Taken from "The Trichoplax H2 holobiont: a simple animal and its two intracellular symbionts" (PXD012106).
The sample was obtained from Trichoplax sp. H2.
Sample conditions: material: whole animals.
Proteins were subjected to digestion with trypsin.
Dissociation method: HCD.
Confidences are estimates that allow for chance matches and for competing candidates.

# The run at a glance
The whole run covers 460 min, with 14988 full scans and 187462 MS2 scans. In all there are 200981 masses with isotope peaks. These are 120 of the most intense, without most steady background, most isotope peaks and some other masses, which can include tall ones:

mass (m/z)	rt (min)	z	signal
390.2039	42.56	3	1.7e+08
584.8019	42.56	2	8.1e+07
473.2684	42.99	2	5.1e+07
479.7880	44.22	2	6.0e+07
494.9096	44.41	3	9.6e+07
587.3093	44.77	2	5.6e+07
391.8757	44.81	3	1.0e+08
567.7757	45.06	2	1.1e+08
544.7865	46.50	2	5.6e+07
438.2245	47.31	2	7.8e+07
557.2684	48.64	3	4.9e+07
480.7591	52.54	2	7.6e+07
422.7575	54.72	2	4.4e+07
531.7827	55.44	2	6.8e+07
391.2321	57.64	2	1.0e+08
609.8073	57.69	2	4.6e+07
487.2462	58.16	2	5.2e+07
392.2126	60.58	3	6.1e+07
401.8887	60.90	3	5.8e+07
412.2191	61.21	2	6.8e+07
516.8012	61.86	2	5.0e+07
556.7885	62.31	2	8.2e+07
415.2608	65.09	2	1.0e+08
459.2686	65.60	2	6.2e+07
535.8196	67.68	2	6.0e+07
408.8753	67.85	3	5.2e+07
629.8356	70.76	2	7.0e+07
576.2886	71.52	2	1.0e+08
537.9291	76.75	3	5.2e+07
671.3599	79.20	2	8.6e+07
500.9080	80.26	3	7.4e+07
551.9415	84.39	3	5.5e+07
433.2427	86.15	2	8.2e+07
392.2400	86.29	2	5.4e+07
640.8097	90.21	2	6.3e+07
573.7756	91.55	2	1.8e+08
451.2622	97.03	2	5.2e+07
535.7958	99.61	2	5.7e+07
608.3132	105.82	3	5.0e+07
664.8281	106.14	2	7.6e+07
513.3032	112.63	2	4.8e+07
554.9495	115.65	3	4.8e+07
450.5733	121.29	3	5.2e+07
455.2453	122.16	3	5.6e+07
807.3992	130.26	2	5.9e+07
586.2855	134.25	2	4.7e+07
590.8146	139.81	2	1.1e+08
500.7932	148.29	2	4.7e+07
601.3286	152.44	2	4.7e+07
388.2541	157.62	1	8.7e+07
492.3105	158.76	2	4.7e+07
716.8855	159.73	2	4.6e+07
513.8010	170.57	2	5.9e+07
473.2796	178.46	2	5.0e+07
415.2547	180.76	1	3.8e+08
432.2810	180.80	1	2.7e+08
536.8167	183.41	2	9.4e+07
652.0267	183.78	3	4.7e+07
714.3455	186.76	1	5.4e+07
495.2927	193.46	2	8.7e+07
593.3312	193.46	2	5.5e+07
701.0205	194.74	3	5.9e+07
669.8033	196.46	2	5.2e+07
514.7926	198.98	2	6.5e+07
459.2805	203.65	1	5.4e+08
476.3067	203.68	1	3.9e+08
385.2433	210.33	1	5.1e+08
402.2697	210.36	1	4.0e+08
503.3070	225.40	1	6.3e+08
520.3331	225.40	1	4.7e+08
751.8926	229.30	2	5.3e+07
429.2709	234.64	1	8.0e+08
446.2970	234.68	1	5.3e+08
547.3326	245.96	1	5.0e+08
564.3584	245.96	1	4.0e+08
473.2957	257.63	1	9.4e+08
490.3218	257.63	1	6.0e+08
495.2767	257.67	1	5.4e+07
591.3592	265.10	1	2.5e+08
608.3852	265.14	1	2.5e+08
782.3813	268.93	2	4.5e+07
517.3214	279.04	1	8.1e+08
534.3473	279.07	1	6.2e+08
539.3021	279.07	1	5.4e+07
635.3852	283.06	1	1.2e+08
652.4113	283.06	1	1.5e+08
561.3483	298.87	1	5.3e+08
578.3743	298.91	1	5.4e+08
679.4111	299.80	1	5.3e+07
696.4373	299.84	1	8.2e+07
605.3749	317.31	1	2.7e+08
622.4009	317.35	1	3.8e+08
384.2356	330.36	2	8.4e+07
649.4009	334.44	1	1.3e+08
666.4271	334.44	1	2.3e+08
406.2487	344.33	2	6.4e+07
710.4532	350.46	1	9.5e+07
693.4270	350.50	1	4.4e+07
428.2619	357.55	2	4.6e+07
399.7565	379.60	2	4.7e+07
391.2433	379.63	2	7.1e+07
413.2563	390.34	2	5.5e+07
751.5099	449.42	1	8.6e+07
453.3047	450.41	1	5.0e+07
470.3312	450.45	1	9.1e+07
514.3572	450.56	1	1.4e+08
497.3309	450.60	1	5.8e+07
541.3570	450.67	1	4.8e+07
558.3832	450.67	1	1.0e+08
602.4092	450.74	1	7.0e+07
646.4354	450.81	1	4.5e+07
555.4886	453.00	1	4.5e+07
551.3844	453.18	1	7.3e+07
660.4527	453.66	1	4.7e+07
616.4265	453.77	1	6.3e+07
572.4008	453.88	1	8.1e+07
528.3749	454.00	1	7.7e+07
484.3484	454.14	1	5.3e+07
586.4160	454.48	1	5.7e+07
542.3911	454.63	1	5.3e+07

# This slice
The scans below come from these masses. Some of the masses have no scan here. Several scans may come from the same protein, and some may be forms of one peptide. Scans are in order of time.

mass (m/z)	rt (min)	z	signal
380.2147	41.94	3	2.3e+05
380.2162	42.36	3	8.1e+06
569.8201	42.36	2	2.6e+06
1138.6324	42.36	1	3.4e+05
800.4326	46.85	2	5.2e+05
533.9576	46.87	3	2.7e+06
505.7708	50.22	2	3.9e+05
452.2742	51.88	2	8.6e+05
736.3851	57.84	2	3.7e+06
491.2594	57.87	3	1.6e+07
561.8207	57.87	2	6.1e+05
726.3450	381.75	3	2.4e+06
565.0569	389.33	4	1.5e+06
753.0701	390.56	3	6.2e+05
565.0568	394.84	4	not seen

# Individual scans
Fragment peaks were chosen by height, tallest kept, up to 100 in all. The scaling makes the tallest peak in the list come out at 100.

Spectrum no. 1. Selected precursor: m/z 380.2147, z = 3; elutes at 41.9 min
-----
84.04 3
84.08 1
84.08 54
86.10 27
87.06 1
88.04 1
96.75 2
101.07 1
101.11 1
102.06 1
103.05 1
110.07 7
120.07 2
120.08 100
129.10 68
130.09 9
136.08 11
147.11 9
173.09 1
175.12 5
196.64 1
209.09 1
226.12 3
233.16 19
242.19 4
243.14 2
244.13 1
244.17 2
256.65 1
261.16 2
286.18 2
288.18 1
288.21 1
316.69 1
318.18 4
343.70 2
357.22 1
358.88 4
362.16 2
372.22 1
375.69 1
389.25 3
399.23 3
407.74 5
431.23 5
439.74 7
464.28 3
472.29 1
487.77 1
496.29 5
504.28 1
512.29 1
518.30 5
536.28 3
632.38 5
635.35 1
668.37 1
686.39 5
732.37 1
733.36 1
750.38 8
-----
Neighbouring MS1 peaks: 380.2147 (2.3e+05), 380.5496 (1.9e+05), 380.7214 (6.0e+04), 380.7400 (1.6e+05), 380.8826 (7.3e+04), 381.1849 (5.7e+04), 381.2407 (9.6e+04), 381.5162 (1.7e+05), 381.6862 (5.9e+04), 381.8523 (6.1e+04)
Peak assignments:
120.08,F immonium
129.10,y1-H2O
84.08,K-NH3 immonium
86.10,L/I immonium
233.16,a2
130.09,y1-NH3
147.11,y1
750.38,b6
439.74,y7^2
686.39,b6-CH4SO
496.29,y8^2
431.23,y7-NH3^2
407.74,y7-CH4SO^2
242.19,int LK
358.88,prec-CH4SO^3
318.18,y5^2
389.25,b3
464.28,y8-CH4SO^2
536.28,y4
261.16,b2
286.18,y5-CH4SO^2
243.14,int NK
101.11,K immonium
375.69,b6^2
244.13,b4-NH3^2
87.06,N immonium
504.28,b4
733.36,b6-NH3
472.29,y4-CH4SO
487.77,y8-NH3^2
88.04,D immonium
732.37,b6-H2O
635.35,y5
Sequences that fit:
1. FLKDVM(ox)NKK - 99%

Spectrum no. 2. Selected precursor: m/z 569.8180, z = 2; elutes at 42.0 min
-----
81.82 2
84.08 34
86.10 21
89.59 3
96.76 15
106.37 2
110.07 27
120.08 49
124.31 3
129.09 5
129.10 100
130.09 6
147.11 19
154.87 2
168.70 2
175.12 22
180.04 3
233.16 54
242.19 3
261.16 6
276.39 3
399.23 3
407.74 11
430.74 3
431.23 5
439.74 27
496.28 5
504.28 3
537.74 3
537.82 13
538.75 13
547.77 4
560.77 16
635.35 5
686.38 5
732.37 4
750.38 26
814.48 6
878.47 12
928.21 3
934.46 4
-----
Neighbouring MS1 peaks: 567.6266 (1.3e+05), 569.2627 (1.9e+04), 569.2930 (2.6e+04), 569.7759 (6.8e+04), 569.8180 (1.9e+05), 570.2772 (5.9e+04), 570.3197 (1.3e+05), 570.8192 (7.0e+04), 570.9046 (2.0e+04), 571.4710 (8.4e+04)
Same neutral mass as scan 1, at another charge and at about the same time. The peaks in common include scan 1's b2, b4, b6, y1, y5, y7^2 and y8^2.
Peak assignments:
129.10,y1-H2O
233.16,a2
120.08,F immonium
84.08,K-NH3 immonium
439.74,y7^2
750.38,b6
86.10,L/I immonium
147.11,y1
537.82,prec-CH4SO^2
878.47,y7
407.74,y7-CH4SO^2
814.48,y7-CH4SO
130.09,y1-NH3
261.16,b2
686.38,y6-CH4SO
431.23,y7-NH3^2
496.28,y8^2
635.35,y5
732.37,b6-H2O
504.28,b4
242.19,int LK
430.74,y7-H2O^2
Sequences that fit:
1. FLKDVM(ox)NKK - 99%

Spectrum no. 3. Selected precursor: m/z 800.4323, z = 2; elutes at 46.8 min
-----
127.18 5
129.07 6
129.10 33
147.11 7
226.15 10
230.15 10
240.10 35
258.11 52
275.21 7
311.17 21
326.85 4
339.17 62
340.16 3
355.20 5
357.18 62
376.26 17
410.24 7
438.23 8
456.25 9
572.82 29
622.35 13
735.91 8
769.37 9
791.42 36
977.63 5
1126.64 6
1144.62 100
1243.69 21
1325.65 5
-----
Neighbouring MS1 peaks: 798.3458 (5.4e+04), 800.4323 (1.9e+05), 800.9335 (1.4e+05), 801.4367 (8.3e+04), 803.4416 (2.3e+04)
Peak assignments:
1144.62,y10
357.18,b3
339.17,b3-H2O
258.11,b2
791.42,prec-H2O^2
240.10,b2-H2O
129.10,y1-H2O
572.82,y10^2
1243.69,y11
376.26,y3
622.35,y11^2
230.15,int TK
226.15,int PK
456.25,b4
438.23,b4-H2O
735.91,y13^2
275.21,y2
147.11,y1
1325.65,b12
Sequences that fit:
1. EQVVPKGEEVETKK - 99%

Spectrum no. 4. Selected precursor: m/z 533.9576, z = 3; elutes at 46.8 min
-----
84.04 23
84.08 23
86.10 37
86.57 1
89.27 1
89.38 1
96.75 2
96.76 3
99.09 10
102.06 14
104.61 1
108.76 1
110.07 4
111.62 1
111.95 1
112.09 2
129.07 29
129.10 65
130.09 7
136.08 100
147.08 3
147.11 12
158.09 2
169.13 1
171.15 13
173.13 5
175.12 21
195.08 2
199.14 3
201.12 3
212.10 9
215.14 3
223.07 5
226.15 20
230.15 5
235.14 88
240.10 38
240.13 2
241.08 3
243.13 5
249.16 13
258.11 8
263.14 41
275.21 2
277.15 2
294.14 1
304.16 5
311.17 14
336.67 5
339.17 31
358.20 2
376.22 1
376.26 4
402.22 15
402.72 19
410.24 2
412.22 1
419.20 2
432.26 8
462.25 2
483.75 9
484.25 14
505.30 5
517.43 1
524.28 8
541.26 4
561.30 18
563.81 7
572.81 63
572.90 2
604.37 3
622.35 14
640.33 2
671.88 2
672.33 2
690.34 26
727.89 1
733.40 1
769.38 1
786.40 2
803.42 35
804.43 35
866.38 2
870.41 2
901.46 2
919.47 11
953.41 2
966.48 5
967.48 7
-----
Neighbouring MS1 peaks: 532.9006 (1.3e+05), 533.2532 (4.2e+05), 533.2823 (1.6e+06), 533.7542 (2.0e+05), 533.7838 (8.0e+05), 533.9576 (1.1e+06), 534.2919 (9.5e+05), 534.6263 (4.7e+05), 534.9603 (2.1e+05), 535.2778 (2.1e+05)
The same neutral mass as scan 3, at another charge and at about the same time. Recurring here: that scan's b2, y1, y2, y3, y10^2 and y11^2.
Peak assignments:
129.10,y1-H2O
572.81,y10^2
240.10,b2-H2O
339.17,b3-H2O
84.08,K-NH3 immonium
84.04,E-H2O immonium
102.06,a1
622.35,y11^2
147.11,y1
919.47,y8
258.11,b2
524.28,y9^2
563.81,y10-H2O^2
130.09,y1-NH3
505.30,y4
376.26,y3
541.26,int PKGEE
604.37,y5
241.08,b2-NH3
275.21,y2
671.88,y12^2
901.46,y8-H2O
358.20,y6-H2O^2
733.40,y6
412.22,int PKGE
Sequences that fit:
1. EQVVPKGEEVETKK - 99%
Apparently also in the isolation window: VYLEEKER (2+, m/z 533.28): y1 175.12, b2 263.14, y2 304.16, y3 432.26, y4 561.30, y5 690.34, y6 803.42

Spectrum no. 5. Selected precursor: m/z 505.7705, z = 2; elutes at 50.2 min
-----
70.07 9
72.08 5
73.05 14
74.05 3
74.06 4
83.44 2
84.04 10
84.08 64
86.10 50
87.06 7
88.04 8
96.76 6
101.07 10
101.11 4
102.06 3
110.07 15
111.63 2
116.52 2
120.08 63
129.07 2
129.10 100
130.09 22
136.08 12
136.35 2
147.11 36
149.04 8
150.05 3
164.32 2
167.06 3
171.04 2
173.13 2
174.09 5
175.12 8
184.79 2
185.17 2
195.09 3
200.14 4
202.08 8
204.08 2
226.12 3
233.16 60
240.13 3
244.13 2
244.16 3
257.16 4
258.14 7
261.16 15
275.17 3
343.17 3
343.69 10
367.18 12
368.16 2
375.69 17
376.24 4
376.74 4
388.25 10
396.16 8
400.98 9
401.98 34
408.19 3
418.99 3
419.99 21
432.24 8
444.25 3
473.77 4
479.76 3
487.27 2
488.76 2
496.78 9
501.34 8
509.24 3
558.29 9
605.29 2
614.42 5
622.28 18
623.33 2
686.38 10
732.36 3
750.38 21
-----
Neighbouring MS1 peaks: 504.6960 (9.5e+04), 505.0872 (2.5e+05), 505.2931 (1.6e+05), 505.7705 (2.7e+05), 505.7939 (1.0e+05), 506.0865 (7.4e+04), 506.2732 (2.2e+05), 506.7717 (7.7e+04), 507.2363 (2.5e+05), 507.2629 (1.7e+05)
Compared with scan 2, the neutral mass is about 128.09 Da lighter. Recurring here: scan 2's b2, b6 and y1. Shifted by that mass, divided by the ion's charge: that scan's y8^2 to 432.24 (y7^2 here).
Peak assignments:
129.10,y1-H2O
84.08,K-NH3 immonium
120.08,F immonium
233.16,a2
86.10,L/I immonium
147.11,y1
130.09,y1-NH3
750.38,b6
622.28,y5
375.69,b6^2
261.16,b2
367.18,b6-NH3^2
686.38,y6-CH4SO
558.29,y5-CH4SO
88.04,D immonium
432.24,y7^2
87.06,N immonium
72.08,V immonium
101.11,K immonium
408.19,y3
732.36,y6-H2O
244.13,y2-NH3
Sequences that fit:
1. FLKDVM(ox)NK - 99%

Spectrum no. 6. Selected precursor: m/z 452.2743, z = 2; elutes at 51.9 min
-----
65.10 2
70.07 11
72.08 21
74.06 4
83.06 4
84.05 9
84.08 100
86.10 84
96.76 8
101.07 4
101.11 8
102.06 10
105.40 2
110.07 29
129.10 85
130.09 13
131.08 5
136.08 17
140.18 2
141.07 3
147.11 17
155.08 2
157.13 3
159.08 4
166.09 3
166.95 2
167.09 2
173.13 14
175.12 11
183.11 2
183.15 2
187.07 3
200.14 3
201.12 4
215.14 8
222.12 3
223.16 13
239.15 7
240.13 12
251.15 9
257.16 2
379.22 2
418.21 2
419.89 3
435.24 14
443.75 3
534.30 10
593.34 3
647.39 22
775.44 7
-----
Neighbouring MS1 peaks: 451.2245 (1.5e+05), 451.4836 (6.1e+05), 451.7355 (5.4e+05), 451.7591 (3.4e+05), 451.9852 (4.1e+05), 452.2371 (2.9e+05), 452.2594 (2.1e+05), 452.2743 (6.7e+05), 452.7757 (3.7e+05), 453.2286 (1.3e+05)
Peak assignments:
84.08,K-NH3 immonium
86.10,L/I immonium
647.39,y5
72.08,V immonium
136.08,Y immonium
435.24,y3
240.13,b2-NH3
70.07,P immonium
175.12,y1
534.30,y4
84.05,Q-NH3 immonium
101.11,a1
239.15,b2-H2O
775.44,y6
101.07,Q immonium
418.21,y3-NH3
257.16,b2
Sequences that fit:
1. KQIVPYR - 99%

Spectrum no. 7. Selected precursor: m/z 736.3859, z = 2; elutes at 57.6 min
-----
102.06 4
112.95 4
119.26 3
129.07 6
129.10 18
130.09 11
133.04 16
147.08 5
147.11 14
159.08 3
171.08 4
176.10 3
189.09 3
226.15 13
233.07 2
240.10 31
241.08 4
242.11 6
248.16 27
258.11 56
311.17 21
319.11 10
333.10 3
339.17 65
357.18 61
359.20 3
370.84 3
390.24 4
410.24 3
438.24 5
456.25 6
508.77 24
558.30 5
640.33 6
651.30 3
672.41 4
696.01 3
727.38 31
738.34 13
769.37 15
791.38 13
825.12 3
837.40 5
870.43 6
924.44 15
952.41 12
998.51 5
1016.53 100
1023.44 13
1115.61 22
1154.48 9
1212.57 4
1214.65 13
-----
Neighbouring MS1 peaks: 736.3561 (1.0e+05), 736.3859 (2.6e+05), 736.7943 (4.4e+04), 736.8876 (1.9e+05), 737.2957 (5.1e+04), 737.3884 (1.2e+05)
Compared with scan 3, this peptide measures about 128.09 Da lighter. The peaks in common include scan 3's b2, b3, b4 and y1. Moved by the same mass, divided by the ion's charge: scan 3's y3 to 248.16 (y2 here), y10 to 1016.53 (y9 here), y10^2 to 508.77 (y9^2 here), y11^2 to 558.30 (y10^2 here).
Peak assignments:
1016.53,y9
339.17,b3-H2O
357.18,b3
258.11,b2
240.10,b2-H2O
727.38,prec-H2O^2
248.16,y2
508.77,y9^2
129.10,y1-H2O
147.11,y1
226.15,int PK
1214.65,y11
791.38,y7
130.09,y1-NH3
456.25,b4
640.33,int PKGEEV
998.51,y9-H2O
438.24,b4-H2O
558.30,y10^2
102.06,a1
241.08,b2-NH3
359.20,y3-H2O
Sequences that fit:
1. EQVVPKGEEVETK - 99%
Apparently also in the isolation window: SAC(cam)MASC(cam)DAEGSVK (2+, m/z 736.79): b2 159.08, b3 319.11, y4 390.24, y9 952.41, y10 1023.44, y11 1154.48

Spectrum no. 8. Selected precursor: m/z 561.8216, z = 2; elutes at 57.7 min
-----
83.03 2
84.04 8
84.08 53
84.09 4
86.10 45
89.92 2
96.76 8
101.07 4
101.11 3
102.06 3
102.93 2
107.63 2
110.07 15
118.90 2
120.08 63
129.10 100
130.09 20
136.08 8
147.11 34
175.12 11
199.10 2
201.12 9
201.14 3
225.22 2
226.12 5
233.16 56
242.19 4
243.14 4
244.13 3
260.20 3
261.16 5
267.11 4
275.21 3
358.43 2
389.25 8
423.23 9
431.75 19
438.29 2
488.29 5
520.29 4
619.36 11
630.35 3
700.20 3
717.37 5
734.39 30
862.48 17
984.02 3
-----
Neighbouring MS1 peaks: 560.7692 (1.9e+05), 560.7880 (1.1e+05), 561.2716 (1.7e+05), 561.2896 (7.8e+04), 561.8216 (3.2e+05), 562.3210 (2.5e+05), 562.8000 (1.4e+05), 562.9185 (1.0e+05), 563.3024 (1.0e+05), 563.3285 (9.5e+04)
Compared with scan 2, this peptide measures about 15.99 Da lighter. Shared peaks include scan 2's b2 and y1. Moved by the same mass, divided by the ion's charge: that scan's b6 to 734.39, y5 to 619.36, y7 to 862.48, y7^2 to 431.75, y8^2 to 488.29.
Peak assignments:
129.10,y1-H2O
120.08,F immonium
233.16,a2
84.08,K-NH3 immonium
86.10,L/I immonium
147.11,y1
734.39,b6
130.09,y1-NH3
431.75,y7^2
862.48,y7
619.36,y5
423.23,y7-NH3^2
389.25,b3
261.16,b2
488.29,y8^2
717.37,b6-NH3
243.14,b2-H2O
520.29,y4
242.19,int LK
275.21,y2
244.13,b4-NH3^2
101.11,K immonium
Sequences that fit:
1. FLKDVMNKK - 99%

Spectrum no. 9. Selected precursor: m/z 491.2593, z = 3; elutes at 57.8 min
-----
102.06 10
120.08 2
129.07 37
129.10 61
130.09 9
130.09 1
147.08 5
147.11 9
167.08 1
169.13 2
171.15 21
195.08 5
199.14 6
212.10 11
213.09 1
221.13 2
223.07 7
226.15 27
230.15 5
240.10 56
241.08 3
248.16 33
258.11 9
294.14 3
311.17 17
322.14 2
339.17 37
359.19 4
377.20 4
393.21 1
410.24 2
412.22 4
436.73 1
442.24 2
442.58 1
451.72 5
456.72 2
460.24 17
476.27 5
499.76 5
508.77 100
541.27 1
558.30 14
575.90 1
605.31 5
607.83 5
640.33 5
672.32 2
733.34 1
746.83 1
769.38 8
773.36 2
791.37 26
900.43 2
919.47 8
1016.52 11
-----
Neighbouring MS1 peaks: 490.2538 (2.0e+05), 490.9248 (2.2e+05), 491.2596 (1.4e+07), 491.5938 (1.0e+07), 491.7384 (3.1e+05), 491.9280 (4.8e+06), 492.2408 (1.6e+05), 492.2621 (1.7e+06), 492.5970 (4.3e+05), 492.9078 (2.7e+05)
The same neutral mass as scan 7, at another charge and at about the same time. Shared peaks include that scan's b2, y1, y2, y7, y9, y9^2 and y10^2.
Peak assignments:
508.77,y9^2
129.10,y1-H2O
240.10,b2-H2O
339.17,b3-H2O
248.16,y2
226.15,int PK
791.37,y7
171.15,int VV-CO
460.24,y8^2
558.30,y10^2
1016.52,y9
102.06,a1
147.11,y1
130.09,y1-NH3
258.11,b2
919.47,y8
199.14,int VV
607.83,y11^2
499.76,y9-H2O^2
230.15,y2-H2O
476.27,y4
640.33,int PKGEEV
605.31,y5
451.72,y8-NH3^2
359.19,y3-H2O
377.20,y3
412.22,int PKGE
241.08,b2-NH3
773.36,y7-H2O
Sequences that fit:
1. EQVVPKGEEVETK - 99%

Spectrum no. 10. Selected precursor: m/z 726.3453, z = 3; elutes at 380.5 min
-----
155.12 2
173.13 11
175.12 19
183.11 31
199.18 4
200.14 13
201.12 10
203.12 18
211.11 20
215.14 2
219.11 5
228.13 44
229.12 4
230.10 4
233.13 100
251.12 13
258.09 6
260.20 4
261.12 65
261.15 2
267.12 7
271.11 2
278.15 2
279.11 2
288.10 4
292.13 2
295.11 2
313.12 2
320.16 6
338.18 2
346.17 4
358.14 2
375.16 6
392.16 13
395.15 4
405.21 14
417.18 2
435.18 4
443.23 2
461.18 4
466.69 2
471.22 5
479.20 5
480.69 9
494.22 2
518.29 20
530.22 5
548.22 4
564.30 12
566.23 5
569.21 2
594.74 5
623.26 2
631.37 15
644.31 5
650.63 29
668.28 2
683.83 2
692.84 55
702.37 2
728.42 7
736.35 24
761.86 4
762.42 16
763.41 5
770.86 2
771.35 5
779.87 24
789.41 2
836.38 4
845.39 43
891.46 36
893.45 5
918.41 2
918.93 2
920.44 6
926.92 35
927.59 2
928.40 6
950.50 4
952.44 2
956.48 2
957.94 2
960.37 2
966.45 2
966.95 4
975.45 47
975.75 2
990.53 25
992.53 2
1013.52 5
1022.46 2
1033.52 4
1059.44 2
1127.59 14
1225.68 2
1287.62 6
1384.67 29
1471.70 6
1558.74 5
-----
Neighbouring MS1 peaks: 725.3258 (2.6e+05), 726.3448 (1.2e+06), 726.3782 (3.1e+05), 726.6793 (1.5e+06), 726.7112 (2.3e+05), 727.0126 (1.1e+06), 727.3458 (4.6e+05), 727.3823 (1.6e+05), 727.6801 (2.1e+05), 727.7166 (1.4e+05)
Peak assignments:
233.13,int PY-CO
261.12,int PY
692.84,y11^2
975.45,y16^2
228.13,b2
845.39,y14^2
891.46,y7
926.92,y15^2
1384.67,y11
650.63,y16^3
990.53,y8
736.35,y12^2
779.87,y13^2
518.29,y4
211.11,b2-NH3
175.12,y1
762.42,y6
631.37,y5
1127.59,y9
405.21,y3
392.16,int PYM
200.14,a2
564.30,y9^2
201.12,int VE-CO
267.12,int YM-CO
1287.62,y10
258.09,int PC(cam)
1471.70,y12
375.16,int NPY
471.22,b4-NH3
644.31,y10^2
1558.74,y13
566.23,int PYMSS
479.20,int PYMS
771.35,y13-NH3^2
395.15,int PC(cam)H
836.38,y14-H2O^2
966.95,y16-H2O^2 iso1
230.10,int PC(cam)-CO
229.12,int VE
966.45,y16-H2O^2
215.14,int LT
623.26,int PC(cam)HVE
295.11,int YM
918.41,y15-NH3^2
494.22,int PC(cam)HV
770.86,y13-H2O^2
683.83,y11-H2O^2
Sequences that fit:
1. INPYMSSPC(cam)HVEMILTER - 99%

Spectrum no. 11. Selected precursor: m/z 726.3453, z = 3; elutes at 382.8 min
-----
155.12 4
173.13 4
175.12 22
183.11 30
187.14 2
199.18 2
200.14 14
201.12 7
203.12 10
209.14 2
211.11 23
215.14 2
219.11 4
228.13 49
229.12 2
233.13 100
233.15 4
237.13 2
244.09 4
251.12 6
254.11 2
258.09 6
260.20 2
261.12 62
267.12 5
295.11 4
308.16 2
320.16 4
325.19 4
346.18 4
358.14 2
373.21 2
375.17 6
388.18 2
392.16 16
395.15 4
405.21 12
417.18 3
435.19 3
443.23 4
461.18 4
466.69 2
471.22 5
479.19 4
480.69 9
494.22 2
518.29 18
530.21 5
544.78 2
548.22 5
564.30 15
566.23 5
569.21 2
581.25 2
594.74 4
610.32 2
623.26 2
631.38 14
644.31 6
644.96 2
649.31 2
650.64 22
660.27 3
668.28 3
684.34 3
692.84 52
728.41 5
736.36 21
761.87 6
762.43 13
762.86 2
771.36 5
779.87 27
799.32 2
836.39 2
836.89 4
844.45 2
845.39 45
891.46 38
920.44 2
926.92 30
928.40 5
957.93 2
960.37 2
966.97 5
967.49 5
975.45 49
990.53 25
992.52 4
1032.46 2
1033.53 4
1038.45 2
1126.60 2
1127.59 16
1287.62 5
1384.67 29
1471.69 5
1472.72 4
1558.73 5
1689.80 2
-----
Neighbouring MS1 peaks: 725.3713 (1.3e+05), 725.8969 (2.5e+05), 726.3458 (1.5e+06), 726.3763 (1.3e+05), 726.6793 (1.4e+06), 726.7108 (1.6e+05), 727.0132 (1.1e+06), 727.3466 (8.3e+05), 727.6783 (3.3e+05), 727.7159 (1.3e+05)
The same precursor as scan 10, but 2 min later. The peaks in common include scan 10's y12, y12^2, y13, y13^2, y14^2, y15^2, y16^2 and y16^3.
Peak assignments:
233.13,int PY-CO
261.12,int PY
692.84,y11^2
975.45,y16^2
228.13,b2
845.39,y14^2
891.46,y7
926.92,y15^2
1384.67,y11
779.87,y13^2
990.53,y8
211.11,b2-NH3
175.12,y1
650.64,y16^3
736.36,y12^2
518.29,y4
1127.59,y9
392.16,int PYM
564.30,y9^2
631.38,y5
200.14,a2
405.21,y3
201.12,int VE-CO
258.09,int PC(cam)
375.17,int NPY
644.31,y10^2
1287.62,y10
1471.69,y12
471.22,b4-NH3
1558.73,y13
771.36,y13-NH3^2
267.12,int YM-CO
566.23,int PYMSS
395.15,int PC(cam)H
479.19,int PYMS
325.19,b3
295.11,int YM
308.16,b3-NH3
215.14,int LT
187.14,int LT-CO
229.12,int VE
836.39,y14-H2O^2
388.18,y3-NH3
494.22,int PC(cam)HV
1032.46,y17^2
209.14,int HV-CO
623.26,int PC(cam)HVE
237.13,int HV
Sequences that fit:
1. INPYMSSPC(cam)HVEMILTER - 99%

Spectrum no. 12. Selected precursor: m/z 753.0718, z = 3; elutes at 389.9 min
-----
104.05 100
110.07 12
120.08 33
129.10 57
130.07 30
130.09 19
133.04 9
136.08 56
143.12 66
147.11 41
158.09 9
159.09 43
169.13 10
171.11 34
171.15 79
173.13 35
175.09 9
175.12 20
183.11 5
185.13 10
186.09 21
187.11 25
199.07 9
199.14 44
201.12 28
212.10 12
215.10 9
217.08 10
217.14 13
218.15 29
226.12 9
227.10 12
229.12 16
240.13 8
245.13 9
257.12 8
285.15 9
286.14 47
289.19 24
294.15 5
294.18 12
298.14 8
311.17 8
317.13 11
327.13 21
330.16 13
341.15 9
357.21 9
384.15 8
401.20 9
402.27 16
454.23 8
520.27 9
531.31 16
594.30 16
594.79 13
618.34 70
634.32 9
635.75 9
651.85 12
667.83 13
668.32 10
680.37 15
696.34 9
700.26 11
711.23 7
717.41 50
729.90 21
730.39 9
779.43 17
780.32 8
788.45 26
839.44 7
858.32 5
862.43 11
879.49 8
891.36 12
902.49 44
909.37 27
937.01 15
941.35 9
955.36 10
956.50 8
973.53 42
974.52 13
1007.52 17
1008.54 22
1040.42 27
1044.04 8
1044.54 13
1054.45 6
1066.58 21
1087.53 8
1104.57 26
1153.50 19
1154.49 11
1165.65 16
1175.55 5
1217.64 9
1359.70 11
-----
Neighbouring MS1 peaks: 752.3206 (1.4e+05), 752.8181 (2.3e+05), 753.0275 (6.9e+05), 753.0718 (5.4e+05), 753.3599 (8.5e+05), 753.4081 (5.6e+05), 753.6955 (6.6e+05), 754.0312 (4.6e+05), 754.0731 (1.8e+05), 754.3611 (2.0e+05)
Peak assignments:
143.12,a2
286.14,b3
171.11,b2
1066.58,y9
729.90,y13^2
175.12,y1
779.43,y14^2
1165.65,y10
937.01,y17^2
680.37,y12^2
1044.54,y19^2 iso1
651.85,y11^2
110.07,H immonium
1359.70,y12
158.09,y1-NH3
879.49,y16^2
1044.04,y19^2
839.44,y7
Sequences that fit:
1. GLDVDSLVVGHVQVNQATHIR - 99%
Apparently also in the isolation window: VVYGGGC(cam)SEMLMANAVSELAAK (3+, m/z 753.03): y1 147.11, b2 199.14, y2 218.15, y3 289.19, y4 402.27, y5 531.31, y6 618.34, y7 717.41, y8 788.45, y9 902.49, y10 973.53, b10 1040.42, y11 1104.57, b11 1153.50

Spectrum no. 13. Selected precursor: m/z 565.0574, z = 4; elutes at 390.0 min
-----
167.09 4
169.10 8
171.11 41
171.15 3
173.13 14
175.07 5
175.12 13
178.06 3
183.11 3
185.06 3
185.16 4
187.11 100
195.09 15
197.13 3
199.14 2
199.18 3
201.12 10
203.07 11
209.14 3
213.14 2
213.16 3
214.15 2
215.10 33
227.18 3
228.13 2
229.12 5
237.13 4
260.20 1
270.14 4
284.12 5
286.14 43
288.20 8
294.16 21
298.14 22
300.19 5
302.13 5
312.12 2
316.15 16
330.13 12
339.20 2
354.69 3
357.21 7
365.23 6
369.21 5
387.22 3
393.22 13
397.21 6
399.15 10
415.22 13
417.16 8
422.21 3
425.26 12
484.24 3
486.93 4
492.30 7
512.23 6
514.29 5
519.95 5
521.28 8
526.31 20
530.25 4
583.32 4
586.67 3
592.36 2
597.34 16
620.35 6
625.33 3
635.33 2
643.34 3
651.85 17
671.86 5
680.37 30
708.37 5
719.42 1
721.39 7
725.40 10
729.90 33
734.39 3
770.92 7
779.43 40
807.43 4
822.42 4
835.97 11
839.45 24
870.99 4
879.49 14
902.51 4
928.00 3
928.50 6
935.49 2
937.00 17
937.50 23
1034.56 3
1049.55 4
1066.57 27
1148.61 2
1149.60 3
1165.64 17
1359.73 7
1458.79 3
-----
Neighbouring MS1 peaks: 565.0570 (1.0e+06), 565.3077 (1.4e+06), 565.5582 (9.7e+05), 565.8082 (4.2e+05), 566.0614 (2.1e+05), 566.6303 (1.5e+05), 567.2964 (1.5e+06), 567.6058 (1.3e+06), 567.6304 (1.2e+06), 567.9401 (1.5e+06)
The same neutral mass as scan 12, at another charge and at about the same time. Shared peaks include scan 12's y10, y11^2, y12, y12^2, y13^2, y14^2, y16^2 and y17^2.
Peak assignments:
187.11,int DV-CO
286.14,b3
171.11,b2
779.43,y14^2
729.90,y13^2
215.10,int DV
680.37,y12^2
1066.57,y9
839.45,y7
937.50,b10-H2O
298.14,int DSL-H2O
294.16,int VGH
526.31,y4
651.85,y11^2
937.00,y17^2
1165.64,y10
316.15,int DSL
597.34,y5
195.09,int GH
173.13,int SL-CO
879.49,y16^2
393.22,int VVGH
175.12,y1
415.22,int VDSL
330.13,int DVD
425.26,y3
203.07,int DS
835.97,y15^2
725.40,y6
201.12,int SL
417.16,int DVDS
288.20,y2
770.92,y14-NH3^2
1359.73,y12
721.39,y13-NH3^2
928.50,y17-H2O^2 iso1
708.37,y6-NH3
300.19,int SLV
302.13,int VDS
229.12,int LD
519.95,y14^3
671.86,y12-NH3^2
175.07,int DS-CO
284.12,int VDS-H2O
185.16,int LV-CO
237.13,int HV
1049.55,y9-NH3
486.93,y13^3
583.32,y10^2
822.42,y7-NH3
167.09,int GH-CO
422.21,int GHVQ
354.69,y6-NH3^2
209.14,int HV-CO
213.16,int LV
586.67,y16^3
1458.79,y13
171.15,int VV-CO
185.06,int DS-H2O
928.00,y17-H2O^2
643.34,y11-NH3^2
183.11,int SL-H2O
228.13,int VQ
199.14,int VV
1148.61,y10-NH3
213.14,y3^2
Sequences that fit:
1. GLDVDSLVVGHVQVNQATHIR - 99%

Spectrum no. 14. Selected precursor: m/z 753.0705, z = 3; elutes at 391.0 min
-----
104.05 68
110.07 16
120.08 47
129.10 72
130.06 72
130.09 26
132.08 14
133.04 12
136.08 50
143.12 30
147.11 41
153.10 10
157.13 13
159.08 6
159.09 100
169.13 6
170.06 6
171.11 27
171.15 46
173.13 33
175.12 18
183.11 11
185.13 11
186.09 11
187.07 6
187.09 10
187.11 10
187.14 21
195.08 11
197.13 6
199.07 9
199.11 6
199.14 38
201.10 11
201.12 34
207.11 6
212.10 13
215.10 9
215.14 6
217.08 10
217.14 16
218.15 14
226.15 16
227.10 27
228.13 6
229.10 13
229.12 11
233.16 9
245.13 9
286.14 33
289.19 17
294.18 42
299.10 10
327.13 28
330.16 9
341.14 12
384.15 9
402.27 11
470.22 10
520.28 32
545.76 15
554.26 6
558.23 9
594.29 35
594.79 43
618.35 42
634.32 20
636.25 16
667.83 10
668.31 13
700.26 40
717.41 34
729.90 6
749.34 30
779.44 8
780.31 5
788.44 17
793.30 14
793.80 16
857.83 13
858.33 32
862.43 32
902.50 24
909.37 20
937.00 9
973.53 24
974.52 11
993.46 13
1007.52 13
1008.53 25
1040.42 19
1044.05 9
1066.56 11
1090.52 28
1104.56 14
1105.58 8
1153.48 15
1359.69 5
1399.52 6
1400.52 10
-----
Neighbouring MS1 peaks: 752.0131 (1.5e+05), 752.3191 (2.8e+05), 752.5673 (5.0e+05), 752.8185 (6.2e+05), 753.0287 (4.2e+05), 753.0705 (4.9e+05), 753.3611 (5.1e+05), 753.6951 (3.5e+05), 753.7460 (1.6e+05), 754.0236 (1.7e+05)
Same precursor as scan 12. Shared peaks include scan 12's b2, b3, y1, y9, y13^2, y14^2, y17^2 and y19^2.
Peak assignments:
286.14,b3
143.12,a2
171.11,b2
175.12,y1
110.07,H immonium
1066.56,y9
153.10,b2-H2O
1044.05,y19^2
937.00,y17^2
779.44,y14^2
729.90,y13^2
Sequences that fit:
1. GLDVDSLVVGHVQVNQATHIR - 90%

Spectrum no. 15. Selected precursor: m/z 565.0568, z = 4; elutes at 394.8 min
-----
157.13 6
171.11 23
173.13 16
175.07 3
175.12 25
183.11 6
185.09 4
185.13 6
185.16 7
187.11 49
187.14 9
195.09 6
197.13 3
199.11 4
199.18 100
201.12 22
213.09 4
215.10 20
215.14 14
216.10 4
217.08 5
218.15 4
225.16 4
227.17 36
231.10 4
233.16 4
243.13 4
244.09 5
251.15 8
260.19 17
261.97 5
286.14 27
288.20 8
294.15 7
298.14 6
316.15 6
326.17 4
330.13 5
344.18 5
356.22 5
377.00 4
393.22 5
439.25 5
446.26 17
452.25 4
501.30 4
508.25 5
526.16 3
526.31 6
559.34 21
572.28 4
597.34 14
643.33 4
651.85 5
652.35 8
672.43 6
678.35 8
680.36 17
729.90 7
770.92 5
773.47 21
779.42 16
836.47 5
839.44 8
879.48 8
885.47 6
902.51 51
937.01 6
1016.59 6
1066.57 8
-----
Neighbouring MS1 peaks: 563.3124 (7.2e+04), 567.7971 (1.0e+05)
Same precursor as scan 13, but 5 min later. Recurring here: scan 13's y7, y9, y11^2, y12^2, y13^2, y14^2, y16^2 and y17^2.
Peak assignments:
286.14,b3
175.12,y1
171.11,b2
680.36,y12^2
779.42,y14^2
597.34,y5
839.44,y7
1066.57,y9
879.48,y16^2
288.20,y2
652.35,y11^2 iso1
729.90,y13^2
294.15,int VGH
526.31,y4
298.14,int DSL-H2O
316.15,int DSL
937.01,y17^2
330.13,int DVD
651.85,y11^2
393.22,int VVGH
770.92,y14-NH3^2
643.33,y11-NH3^2
Sequences that fit:
1. GLDVDSLVVGHVQVNQATHIR - 99%

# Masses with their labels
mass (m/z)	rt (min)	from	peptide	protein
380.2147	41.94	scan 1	FLKDVM(ox)NKK	Large ribosomal subunit protein uL22 (B3RI23)
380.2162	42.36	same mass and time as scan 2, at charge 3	FLKDVM(ox)NKK	Large ribosomal subunit protein uL22 (B3RI23)
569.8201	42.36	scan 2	FLKDVM(ox)NKK	Large ribosomal subunit protein uL22 (B3RI23)
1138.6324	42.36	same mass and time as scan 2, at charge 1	FLKDVM(ox)NKK	Large ribosomal subunit protein uL22 (B3RI23)
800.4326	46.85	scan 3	EQVVPKGEEVETKK	Large ribosomal subunit protein uL22 (B3RI23)
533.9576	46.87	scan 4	EQVVPKGEEVETKK	Large ribosomal subunit protein uL22 (B3RI23)
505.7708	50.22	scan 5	FLKDVM(ox)NK	Large ribosomal subunit protein uL22 (B3RI23)
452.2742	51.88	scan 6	KQIVPYR	Large ribosomal subunit protein uL22 (B3RI23)
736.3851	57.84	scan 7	EQVVPKGEEVETK	Large ribosomal subunit protein uL22 (B3RI23)
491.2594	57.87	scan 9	EQVVPKGEEVETK	Large ribosomal subunit protein uL22 (B3RI23)
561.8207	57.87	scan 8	FLKDVMNKK	Large ribosomal subunit protein uL22 (B3RI23)
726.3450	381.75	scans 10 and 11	INPYMSSPC(cam)HVEMILTER	Large ribosomal subunit protein uL22 (B3RI23)
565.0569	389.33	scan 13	GLDVDSLVVGHVQVNQATHIR	Large ribosomal subunit protein uL22 (B3RI23)
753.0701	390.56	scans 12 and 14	GLDVDSLVVGHVQVNQATHIR	Large ribosomal subunit protein uL22 (B3RI23)
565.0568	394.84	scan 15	GLDVDSLVVGHVQVNQATHIR	Large ribosomal subunit protein uL22 (B3RI23)

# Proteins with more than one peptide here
- Scans 1, 2, 3, 4, 5, 6, 7, 8, 9, 10, 11, 12, 13, 14 and 15: 7 peptides of Large ribosomal subunit protein uL22 (TRIADDRAFT_37007, B3RI23, Trichoplax adhaerens). These scans cover residues 47-61, 107-127 and 137-168 of its 184 residues.